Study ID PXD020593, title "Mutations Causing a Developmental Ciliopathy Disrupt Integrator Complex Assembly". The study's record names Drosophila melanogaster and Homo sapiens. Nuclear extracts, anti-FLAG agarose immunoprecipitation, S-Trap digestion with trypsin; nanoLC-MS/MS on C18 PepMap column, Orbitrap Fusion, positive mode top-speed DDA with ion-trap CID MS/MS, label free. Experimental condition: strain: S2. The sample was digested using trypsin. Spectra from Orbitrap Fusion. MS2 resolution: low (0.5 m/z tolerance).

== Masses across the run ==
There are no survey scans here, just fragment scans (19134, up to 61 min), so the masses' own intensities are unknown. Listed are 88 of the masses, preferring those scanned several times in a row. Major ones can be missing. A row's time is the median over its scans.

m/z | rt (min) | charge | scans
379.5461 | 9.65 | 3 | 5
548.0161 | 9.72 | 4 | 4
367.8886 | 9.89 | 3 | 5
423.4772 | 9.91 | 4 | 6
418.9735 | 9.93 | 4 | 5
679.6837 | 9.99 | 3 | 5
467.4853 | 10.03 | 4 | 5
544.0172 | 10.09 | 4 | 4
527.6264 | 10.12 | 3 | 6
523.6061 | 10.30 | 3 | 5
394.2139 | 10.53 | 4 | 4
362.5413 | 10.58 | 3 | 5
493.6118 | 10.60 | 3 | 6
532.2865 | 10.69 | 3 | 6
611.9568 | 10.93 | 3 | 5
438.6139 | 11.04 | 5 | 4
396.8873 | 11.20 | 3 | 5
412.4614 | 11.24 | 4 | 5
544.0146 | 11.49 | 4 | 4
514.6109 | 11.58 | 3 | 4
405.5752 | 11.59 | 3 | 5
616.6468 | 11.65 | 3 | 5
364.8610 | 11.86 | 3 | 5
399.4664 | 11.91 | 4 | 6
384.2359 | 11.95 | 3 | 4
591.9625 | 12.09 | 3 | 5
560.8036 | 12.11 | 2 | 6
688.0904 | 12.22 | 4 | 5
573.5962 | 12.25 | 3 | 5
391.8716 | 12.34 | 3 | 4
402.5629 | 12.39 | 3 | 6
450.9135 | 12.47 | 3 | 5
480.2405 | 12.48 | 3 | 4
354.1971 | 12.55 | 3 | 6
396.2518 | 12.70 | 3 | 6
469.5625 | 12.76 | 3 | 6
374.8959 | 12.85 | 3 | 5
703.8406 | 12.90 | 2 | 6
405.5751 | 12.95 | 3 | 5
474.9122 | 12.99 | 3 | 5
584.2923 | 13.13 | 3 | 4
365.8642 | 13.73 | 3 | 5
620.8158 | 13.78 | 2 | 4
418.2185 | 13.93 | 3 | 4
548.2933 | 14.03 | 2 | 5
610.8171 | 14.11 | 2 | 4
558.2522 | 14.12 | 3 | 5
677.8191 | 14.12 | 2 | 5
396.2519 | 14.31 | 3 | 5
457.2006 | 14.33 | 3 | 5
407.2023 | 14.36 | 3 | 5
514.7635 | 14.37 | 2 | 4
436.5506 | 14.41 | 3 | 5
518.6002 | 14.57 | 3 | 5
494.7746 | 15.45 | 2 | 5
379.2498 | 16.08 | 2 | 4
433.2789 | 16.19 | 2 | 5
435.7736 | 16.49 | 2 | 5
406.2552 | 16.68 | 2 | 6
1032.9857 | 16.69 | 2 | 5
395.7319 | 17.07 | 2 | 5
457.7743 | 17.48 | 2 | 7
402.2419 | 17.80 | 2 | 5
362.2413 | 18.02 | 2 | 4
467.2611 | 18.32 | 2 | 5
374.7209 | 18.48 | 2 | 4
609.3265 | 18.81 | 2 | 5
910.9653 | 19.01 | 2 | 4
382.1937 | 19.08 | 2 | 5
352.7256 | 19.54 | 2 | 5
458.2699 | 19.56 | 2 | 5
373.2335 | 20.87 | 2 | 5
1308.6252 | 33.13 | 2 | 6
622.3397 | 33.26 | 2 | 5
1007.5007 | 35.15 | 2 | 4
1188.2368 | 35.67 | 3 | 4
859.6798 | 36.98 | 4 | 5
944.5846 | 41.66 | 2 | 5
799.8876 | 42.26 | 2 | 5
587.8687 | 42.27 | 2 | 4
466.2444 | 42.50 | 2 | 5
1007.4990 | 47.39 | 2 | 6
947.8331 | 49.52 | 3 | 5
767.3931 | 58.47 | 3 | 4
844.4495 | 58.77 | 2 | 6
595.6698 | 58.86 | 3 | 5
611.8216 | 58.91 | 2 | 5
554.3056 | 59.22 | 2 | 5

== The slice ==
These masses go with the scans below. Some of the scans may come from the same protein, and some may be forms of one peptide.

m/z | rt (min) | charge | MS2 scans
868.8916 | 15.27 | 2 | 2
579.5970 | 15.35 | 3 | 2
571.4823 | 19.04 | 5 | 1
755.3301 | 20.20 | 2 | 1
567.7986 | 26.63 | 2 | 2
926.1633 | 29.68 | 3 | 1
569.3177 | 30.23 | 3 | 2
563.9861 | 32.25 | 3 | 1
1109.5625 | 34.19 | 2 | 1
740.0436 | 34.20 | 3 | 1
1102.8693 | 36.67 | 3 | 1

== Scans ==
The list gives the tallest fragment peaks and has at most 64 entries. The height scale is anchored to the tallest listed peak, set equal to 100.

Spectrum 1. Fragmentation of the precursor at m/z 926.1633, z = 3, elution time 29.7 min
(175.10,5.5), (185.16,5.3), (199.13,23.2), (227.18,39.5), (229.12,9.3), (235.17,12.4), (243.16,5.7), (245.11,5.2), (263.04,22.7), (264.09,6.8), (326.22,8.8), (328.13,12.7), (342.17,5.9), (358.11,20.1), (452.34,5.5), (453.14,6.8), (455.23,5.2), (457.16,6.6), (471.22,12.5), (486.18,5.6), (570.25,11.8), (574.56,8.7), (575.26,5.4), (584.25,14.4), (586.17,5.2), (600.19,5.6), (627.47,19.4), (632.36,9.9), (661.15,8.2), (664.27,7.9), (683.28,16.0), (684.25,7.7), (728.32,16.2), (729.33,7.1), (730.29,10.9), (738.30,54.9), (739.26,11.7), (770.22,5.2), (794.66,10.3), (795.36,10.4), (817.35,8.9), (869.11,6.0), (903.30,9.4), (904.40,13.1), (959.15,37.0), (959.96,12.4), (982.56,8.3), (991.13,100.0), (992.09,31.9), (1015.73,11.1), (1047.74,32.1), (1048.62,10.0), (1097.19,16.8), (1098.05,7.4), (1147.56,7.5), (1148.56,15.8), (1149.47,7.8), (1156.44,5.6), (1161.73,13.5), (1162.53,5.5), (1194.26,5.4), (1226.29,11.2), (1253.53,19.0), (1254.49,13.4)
Fragment assignments: y1 (175.10), a2 (199.13), b2 (227.18), b3 (326.22), b4 (455.23), b5 (584.25), y11²⁺ (627.47), y17³⁺ (661.15), b6 (683.28), b6 iso1 (684.25), y6 (730.29), y7 (817.35), y15²⁺ (869.11), y17²⁺ (991.13), y18²⁺ (1047.74), y19²⁺ (1097.19), y10 (1156.44), y20²⁺ (1161.73), y21²⁺ (1226.29), y11 (1253.53), y11 iso1 (1254.49)
Putative IDs:
  ILVEEVLPM(ox)IQNKPPELSPNLAC(cam)R (0.99)
Source protein: Integrator complex subunit 10 (IntS10, Q9VZM7)

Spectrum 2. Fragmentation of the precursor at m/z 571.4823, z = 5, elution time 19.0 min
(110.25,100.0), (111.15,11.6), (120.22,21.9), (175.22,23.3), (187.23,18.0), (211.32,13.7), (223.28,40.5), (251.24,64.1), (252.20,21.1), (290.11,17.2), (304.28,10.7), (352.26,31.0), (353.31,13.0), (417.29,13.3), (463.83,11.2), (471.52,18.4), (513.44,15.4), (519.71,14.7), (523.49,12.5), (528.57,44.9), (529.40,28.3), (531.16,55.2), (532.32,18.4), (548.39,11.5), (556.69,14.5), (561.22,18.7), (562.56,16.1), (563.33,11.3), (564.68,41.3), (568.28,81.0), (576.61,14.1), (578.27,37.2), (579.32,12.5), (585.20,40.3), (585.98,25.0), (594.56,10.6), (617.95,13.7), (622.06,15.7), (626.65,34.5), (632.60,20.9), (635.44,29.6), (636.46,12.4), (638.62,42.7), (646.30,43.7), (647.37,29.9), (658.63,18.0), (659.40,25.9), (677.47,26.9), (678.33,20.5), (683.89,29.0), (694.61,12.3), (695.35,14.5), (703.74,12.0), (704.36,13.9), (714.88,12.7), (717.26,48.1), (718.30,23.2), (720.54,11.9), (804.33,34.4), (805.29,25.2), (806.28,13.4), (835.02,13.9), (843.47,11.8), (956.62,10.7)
Fragment assignments: H immonium (110.25), F immonium (120.22), y1 (175.22), a2 (223.28), b2 (251.24), y2 (304.28), b3 (352.26), y3 (417.29), y9²⁺ or b9²⁺ (528.57), y4 (531.16), y4 iso1 (532.32), b5 (578.27), b5 iso1 (579.32), b10²⁺ or y10²⁺ (585.20), y11²⁺ (635.44), y5 (646.30), b6 (677.47), y12²⁺ (703.74), y6 (717.26), y6 iso1 (718.30), y7 (804.33), y16²⁺ (956.62)
Putative IDs:
  HLTPEVQHNIFMHTINHSADNLER (0.99)
Source protein: Integrator complex subunit 10 (IntS10, Q9VZM7)

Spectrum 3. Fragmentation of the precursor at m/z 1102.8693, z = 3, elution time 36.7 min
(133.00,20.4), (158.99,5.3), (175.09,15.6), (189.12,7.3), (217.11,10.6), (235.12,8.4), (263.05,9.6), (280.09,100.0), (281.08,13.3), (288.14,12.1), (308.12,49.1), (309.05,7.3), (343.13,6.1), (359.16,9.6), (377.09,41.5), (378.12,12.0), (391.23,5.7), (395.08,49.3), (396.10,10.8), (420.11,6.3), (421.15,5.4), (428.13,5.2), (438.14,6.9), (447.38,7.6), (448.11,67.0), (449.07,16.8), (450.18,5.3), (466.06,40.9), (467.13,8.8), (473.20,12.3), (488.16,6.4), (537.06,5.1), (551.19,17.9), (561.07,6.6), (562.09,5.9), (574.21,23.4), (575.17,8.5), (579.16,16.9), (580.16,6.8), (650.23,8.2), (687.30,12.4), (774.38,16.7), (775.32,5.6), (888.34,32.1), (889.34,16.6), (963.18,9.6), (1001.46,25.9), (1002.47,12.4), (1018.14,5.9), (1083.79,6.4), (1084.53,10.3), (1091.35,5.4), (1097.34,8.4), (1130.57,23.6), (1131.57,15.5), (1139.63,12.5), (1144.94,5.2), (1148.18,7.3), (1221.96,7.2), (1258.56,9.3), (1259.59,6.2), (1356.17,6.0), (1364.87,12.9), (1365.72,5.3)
Fragment assignments: a1 (133.00), W immonium (158.99), y1 (175.09), a2 (280.09), y2 (288.14), b2 (308.12), y3 (359.16), b3-H2O (377.09), b3-H2O iso1 (378.12), b3 (395.08), b3 iso1 (396.10), a4 (438.14), b4-H2O (448.11), b4-H2O iso1 (449.07), b4 (466.06), b4 iso1 (467.13), y4 (473.20), a5 (551.19), b5-H2O (561.07), y5 (574.21), y5 iso1 (575.17), b5 (579.16), b5 iso1 (580.16), b6 (650.23), y6 (687.30), y7 (774.38), y7 iso1 (775.32), y8 (888.34), y8 iso1 (889.34), y16²⁺ (963.18), y9 (1001.46), y9 iso1 (1002.47), y17-H2O²⁺ (1018.14), y18²⁺ (1084.53), y10 (1130.57), y10 iso1 (1131.57), y19²⁺ (1148.18), y11 (1258.56), y11 iso1 (1259.59), y23²⁺ (1364.87)
Putative IDs:
  C(cam)FSAIATNFQNQHTELWQEINSLTNALR (0.99)
Source protein: Integrator complex subunit 10 (IntS10, Q9VZM7)

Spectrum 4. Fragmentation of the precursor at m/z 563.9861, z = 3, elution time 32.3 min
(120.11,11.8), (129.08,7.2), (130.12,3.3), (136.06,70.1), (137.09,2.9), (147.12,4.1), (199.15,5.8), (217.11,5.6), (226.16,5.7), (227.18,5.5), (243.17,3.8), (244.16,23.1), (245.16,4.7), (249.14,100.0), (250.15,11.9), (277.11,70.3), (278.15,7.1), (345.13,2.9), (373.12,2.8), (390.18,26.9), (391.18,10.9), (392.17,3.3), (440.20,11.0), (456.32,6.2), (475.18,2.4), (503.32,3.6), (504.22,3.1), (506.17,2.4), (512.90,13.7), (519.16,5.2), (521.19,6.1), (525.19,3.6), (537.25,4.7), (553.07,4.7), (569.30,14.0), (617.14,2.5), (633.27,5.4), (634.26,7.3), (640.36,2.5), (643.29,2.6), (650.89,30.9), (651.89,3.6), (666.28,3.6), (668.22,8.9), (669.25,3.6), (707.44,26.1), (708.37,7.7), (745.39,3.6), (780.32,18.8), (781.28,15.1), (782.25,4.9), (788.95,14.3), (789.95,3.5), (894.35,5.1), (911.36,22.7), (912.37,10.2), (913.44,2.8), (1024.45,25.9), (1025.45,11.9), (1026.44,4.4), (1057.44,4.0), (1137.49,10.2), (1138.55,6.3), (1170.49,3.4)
Fragment assignments: F immonium (120.11), y1-H2O (129.08), Y immonium (136.06), y1 (147.12), y2-H2O (226.16), y2 (244.16), a2 (249.14), b2 (277.11), b3 (390.18), y3 (391.18), y3 iso1 (392.17), y8²⁺ (512.90), y4 (519.16), a4 (525.19), y9²⁺ (569.30), y5 (633.27), y10²⁺ (650.89), b5 (666.28), y11²⁺ (707.44), y6 (780.32), y12²⁺ (788.95), y7-NH3 (894.35), y7 (911.36), y7 iso1 (912.37), y8 (1024.45), y8 iso1 (1025.45), b8 (1057.44), y9 (1137.49), y9 iso1 (1138.55)
Putative IDs:
  IYIYILMFNKFPK (0.99)
Source protein: Integrator complex subunit 10 (IntS10, Q9VZM7)

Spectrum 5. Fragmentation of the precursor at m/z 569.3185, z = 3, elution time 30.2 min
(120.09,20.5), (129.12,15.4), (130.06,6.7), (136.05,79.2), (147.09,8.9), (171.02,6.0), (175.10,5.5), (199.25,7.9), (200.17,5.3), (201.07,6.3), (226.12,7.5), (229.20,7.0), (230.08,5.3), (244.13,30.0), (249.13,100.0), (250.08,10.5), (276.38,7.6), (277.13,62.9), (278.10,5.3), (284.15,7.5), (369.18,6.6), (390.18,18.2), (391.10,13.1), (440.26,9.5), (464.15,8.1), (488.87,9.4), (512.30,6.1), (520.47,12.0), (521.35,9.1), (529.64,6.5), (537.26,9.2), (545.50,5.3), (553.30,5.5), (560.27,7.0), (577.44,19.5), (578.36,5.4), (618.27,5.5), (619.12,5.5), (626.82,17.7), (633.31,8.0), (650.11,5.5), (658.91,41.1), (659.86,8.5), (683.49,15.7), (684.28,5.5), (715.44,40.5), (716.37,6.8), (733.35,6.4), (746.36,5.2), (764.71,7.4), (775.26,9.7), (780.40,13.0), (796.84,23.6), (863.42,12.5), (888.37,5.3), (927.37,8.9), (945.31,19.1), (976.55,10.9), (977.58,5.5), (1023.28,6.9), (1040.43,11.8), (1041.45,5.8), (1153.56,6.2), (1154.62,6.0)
Against scan 4, this peptide measures about 16.00 Da heavier. Shared peaks include scan 4's b2, y1, y2, y5 and y6. Moved by the same mass, divided by the ion's charge: that scan's y7 to 927.37, y8 to 1040.43, y9 to 1153.56, y9²⁺ to 577.44, y10²⁺ to 658.91.
Fragment assignments: F immonium (120.09), y1-H2O (129.12), Y immonium (136.05), y1 (147.09), y2-H2O (226.12), y2 (244.13), a2 (249.13), b2 (277.13), b3 or b6²⁺ (390.18), y7²⁺ (464.15), b8²⁺ (537.26), b4 (553.30), y9²⁺ (577.44), y5 (633.31), y10²⁺ (658.91), y11²⁺ (715.44), y6 (780.40), y12²⁺ (796.84), y7 (927.37), y8 (1040.43), y8 iso1 (1041.45), y9 (1153.56)
Putative IDs:
  IYIYILM(ox)FNKFPK (0.99)
Source protein: Integrator complex subunit 10 (IntS10, Q9VZM7)

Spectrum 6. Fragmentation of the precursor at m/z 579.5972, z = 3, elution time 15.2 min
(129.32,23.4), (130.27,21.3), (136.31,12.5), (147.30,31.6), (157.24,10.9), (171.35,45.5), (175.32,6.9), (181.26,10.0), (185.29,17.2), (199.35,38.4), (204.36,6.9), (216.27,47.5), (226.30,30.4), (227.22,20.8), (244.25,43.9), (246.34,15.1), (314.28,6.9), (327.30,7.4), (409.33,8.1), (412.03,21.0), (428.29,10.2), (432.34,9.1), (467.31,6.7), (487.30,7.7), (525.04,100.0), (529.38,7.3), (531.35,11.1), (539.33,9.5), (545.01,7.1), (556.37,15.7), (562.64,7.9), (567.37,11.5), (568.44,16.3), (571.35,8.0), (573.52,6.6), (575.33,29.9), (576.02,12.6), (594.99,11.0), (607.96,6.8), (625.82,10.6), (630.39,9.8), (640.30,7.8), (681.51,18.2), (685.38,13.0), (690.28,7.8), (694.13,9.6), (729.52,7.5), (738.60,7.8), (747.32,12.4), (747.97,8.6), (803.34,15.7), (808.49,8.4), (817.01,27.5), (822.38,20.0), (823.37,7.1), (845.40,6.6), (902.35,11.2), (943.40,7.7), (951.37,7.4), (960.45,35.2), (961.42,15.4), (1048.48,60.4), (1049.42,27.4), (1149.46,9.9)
Fragment assignments: Y immonium (136.31), y1 (147.30), a2 (216.27), b2 (244.25), y2 (246.34), y3 (409.33), y7-H2O²⁺ (467.31), b4 (487.30), y8²⁺ (525.04), y4-NH3 (539.33), y4 (556.37), b5-NH3 (571.35), y9²⁺ (575.33), y10²⁺ (625.82), y11-H2O²⁺ (681.51), y5 (685.38), y11²⁺ (690.28), y12-H2O²⁺ (738.60), y12²⁺ (747.32), y6 (822.38), y6 iso1 (823.37), y7 (951.37), y8 (1048.48), y8 iso1 (1049.42), y9 (1149.46)
Putative IDs:
  NENETTPEHEFYVK (0.99)
Source protein: Integrator complex subunit 10 (IntS10, Q9VZM7)

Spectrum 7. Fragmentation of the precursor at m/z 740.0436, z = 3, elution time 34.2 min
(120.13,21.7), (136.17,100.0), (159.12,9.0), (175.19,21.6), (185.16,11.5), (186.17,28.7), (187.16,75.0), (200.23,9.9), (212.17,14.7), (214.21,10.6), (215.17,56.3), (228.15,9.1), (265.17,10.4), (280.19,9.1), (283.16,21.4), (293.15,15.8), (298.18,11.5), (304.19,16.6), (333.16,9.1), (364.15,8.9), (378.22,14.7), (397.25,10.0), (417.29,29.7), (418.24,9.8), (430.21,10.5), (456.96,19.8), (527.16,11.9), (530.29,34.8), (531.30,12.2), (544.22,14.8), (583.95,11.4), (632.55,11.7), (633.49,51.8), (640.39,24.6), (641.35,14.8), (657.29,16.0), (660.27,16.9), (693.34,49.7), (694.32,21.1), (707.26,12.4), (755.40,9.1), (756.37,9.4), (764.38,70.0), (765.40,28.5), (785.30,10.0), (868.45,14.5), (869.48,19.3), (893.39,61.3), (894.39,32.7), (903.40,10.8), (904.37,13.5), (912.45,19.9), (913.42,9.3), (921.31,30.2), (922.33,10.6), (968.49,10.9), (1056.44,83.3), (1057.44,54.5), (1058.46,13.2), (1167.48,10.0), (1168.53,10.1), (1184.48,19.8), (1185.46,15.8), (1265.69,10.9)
Fragment assignments: F immonium (120.13), Y immonium (136.17), y1 (175.19), a2 (187.16), b2 (215.17), y2 (304.19), b3 (378.22), y3 (417.29), y3 iso1 (418.24), y4 (530.29), y4 iso1 (531.30), y9-H2O²⁺ (583.95), y10-H2O²⁺ (640.39), b6 (660.27), y5 (693.34), y5 iso1 (694.32), y6 (764.38), y6 iso1 (765.40), y7 (893.39), y7 iso1 (894.39), b8-H2O (903.40), b8-NH3 (904.37), b8 or y15²⁺ (921.31), y8 (1056.44), y8 iso1 (1057.44), y9-NH3 (1167.48), y9 (1184.48), y9 iso1 (1185.46)
Putative IDs:
  TLYPNAFNLQYEAYLLER (0.99)
Source protein: Integrator complex subunit 10 (IntS10, Q9VZM7)

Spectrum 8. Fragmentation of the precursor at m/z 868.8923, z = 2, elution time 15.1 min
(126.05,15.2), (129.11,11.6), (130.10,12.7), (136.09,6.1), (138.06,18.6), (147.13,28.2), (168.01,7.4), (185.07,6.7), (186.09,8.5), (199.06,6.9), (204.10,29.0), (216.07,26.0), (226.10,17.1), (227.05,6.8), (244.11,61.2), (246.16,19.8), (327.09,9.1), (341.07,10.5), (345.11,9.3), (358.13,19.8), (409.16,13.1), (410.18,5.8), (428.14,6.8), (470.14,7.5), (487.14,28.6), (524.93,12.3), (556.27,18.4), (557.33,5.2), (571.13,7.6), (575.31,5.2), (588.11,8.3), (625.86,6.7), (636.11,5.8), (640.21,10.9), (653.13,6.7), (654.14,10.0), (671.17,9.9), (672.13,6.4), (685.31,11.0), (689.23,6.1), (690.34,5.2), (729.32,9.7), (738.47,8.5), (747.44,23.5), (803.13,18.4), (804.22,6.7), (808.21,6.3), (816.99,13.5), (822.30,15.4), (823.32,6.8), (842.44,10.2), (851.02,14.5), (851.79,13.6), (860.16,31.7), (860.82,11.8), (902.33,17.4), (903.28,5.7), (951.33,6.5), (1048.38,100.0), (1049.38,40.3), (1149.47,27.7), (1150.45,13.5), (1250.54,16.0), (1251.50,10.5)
The same neutral mass as scan 6, in a different charge state and at about the same time. Shared peaks include scan 6's y6, y7, y8, y8²⁺, y9, y9²⁺, y10²⁺ and y12²⁺.
Fragment assignments: y1-H2O (129.11), y1-NH3 (130.10), Y immonium (136.09), y1 (147.13), a2 (216.07), b2-H2O (226.10), b2 (244.11), y2 (246.16), b3-NH3 (341.07), b3 (358.13), y3 (409.16), b4-NH3 (470.14), b4 (487.14), y8²⁺ (524.93), y4 (556.27), y4 iso1 (557.33), b5-NH3 (571.13), y9²⁺ (575.31), b5 (588.11), y10²⁺ (625.86), b6-H2O (671.17), y5 (685.31), b6 (689.23), y12-H2O²⁺ (738.47), y12²⁺ (747.44), y6 (822.30), y6 iso1 (823.32), precursor-H2O²⁺ (860.16), y7 (951.33), y8 (1048.38), y8 iso1 (1049.38), y9 (1149.47), y9 iso1 (1150.45), y10 (1250.54), y10 iso1 (1251.50)
Putative IDs:
  NENETTPEHEFYVK (0.99)
Source protein: Integrator complex subunit 10 (IntS10, Q9VZM7)

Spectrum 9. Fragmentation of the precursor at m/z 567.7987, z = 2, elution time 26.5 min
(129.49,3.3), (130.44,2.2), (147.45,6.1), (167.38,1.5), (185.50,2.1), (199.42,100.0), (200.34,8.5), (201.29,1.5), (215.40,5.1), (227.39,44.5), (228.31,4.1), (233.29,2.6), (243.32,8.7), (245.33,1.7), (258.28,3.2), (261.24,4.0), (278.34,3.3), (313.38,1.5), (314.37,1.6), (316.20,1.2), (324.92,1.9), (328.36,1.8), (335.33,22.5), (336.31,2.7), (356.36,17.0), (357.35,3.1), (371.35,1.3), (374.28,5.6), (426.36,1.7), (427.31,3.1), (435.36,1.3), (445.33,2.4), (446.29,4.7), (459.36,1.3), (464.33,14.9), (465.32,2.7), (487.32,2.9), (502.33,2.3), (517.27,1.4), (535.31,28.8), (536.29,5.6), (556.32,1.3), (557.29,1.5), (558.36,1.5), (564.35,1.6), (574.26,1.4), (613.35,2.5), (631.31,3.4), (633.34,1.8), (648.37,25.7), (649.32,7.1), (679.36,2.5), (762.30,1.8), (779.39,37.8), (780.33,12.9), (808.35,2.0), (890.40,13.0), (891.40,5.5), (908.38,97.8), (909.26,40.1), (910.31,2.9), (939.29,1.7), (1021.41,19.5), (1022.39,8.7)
Fragment assignments: a2 (199.42), b2 (227.39), y2-NH3 (261.24), y2 (278.34), y3 (335.33), b3 (356.36), b3 iso1 (357.35), y4-H2O (446.29), y4 (464.33), y4 iso1 (465.32), b4 (487.32), y5 (535.31), y5 iso1 (536.29), y6-NH3 (631.31), y6 (648.37), y6 iso1 (649.32), y7 (779.39), y7 iso1 (780.33), y8-H2O (890.40), y8 (908.38), y8 iso1 (909.26), y9 (1021.41), y9 iso1 (1022.39)
Putative IDs:
  LLEMLAEGMK (0.99)
Source protein: Integrator complex subunit 10 (IntS10, Q9VZM7)

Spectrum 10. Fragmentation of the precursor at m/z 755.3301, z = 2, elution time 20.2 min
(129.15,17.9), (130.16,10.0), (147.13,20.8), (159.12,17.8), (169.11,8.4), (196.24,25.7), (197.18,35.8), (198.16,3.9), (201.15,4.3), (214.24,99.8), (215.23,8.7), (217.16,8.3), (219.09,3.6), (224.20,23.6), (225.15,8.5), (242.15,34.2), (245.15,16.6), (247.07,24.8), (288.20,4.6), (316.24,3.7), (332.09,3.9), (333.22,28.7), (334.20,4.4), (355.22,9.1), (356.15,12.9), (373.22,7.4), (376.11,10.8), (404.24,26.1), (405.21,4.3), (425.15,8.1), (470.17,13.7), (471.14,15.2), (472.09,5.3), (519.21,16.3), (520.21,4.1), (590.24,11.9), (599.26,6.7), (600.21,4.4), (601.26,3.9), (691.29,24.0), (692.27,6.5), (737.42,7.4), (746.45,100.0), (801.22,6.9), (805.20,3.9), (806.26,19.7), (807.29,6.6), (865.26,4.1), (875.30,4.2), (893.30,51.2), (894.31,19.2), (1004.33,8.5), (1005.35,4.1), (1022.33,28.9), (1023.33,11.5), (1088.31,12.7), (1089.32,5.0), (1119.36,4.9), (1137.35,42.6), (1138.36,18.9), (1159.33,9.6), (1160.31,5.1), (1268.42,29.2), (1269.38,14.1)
Fragment assignments: y1-H2O (129.15), y1 (147.13), W immonium (159.12), a2 (214.24), b2-H2O (224.20), b2 (242.15), y2-NH3 (316.24), y2 (333.22), b3-H2O (355.22), b3-NH3 (356.15), b3 (373.22), y3 (404.24), y3 iso1 (405.21), b4-H2O (470.17), b4-NH3 (471.14), b4-NH3 iso1 (472.09), y4 (519.21), y4 iso1 (520.21), y5 (590.24), b5-H2O (599.26), y6 (691.29), y6 iso1 (692.27), precursor-H2O²⁺ (746.45), b7-H2O (801.22), y7 (806.26), y7 iso1 (807.29), y8-H2O (875.30), y8 (893.30), y8 iso1 (894.31), y9-H2O (1004.33), y9 (1022.33), y9 iso1 (1023.33), b10-H2O (1088.31), y10-H2O (1119.36), y10 (1137.35), y10 iso1 (1138.36), b11-H2O (1159.33), y11 (1268.42), y11 iso1 (1269.38)
Putative IDs:
  QIMDESDTADAWK (0.99)
Source protein: Integrator complex subunit 10 (IntS10, Q9VZM7)

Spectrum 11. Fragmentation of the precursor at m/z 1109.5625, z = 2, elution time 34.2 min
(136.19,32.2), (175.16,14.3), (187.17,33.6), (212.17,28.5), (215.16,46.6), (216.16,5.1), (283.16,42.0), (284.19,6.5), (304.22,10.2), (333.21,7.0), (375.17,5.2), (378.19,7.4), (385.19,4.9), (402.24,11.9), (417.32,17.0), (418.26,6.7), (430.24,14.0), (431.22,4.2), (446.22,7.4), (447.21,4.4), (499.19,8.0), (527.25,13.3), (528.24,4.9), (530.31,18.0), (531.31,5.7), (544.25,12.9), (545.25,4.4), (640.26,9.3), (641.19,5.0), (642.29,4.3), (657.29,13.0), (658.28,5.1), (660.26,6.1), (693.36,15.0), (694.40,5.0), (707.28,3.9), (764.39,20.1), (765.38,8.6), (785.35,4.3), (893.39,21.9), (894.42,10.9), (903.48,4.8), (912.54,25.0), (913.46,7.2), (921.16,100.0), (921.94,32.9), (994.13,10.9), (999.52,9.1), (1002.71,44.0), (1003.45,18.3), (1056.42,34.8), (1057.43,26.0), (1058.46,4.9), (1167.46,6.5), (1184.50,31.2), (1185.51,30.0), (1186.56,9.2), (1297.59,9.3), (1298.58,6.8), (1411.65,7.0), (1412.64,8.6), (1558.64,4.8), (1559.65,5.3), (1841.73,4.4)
The same neutral mass as scan 7, in a different charge state and at about the same time. Shared peaks include that scan's y1, y2, y3, y4, y5, y6, y8 and y9.
Fragment assignments: Y immonium (136.19), y1 (175.16), a2 (187.17), b2 (215.16), y2 (304.22), b3 (378.19), y3 (417.32), y3 iso1 (418.26), y4 (530.31), y4 iso1 (531.31), y10-H2O²⁺ (640.26), b6 (660.26), y5 (693.36), y5 iso1 (694.40), y6 (764.39), y6 iso1 (765.38), y7 or a8 (893.39), b8-H2O (903.48), y15²⁺ (921.16), y16²⁺ (1002.71), y8 (1056.42), y8 iso1 (1057.43), y9-NH3 (1167.46), y9 (1184.50), y10 (1297.59), y10 iso1 (1298.58), y11 (1411.65), y12 (1558.64), y12 iso1 (1559.65)
Putative IDs:
  TLYPNAFNLQYEAYLLER (0.99)
Source protein: Integrator complex subunit 10 (IntS10, Q9VZM7)

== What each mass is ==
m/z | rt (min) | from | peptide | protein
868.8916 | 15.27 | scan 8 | NENETTPEHEFYVK | IntS10
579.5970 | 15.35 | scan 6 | NENETTPEHEFYVK | IntS10
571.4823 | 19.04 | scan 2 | HLTPEVQHNIFMHTINHSADNLER | IntS10
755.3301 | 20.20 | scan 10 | QIMDESDTADAWK | IntS10
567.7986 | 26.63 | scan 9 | LLEMLAEGMK | IntS10
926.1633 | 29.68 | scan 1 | ILVEEVLPM(ox)IQNKPPELSPNLAC(cam)R | IntS10
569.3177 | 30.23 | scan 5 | IYIYILM(ox)FNKFPK | IntS10
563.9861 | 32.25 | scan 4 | IYIYILMFNKFPK | IntS10
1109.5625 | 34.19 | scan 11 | TLYPNAFNLQYEAYLLER | IntS10
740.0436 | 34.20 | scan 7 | TLYPNAFNLQYEAYLLER | IntS10
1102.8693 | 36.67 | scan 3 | C(cam)FSAIATNFQNQHTELWQEINSLTNALR | IntS10

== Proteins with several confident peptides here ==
- Scans 1, 2, 3, 4, 5, 6, 7, 8, 9, 10 and 11: 8 peptides of Integrator complex subunit 10 (IntS10, Q9VZM7). These scans cover residues 35-52, 63-104, 108-144, 153-162, 171-194 and 206-218 of its 631 residues.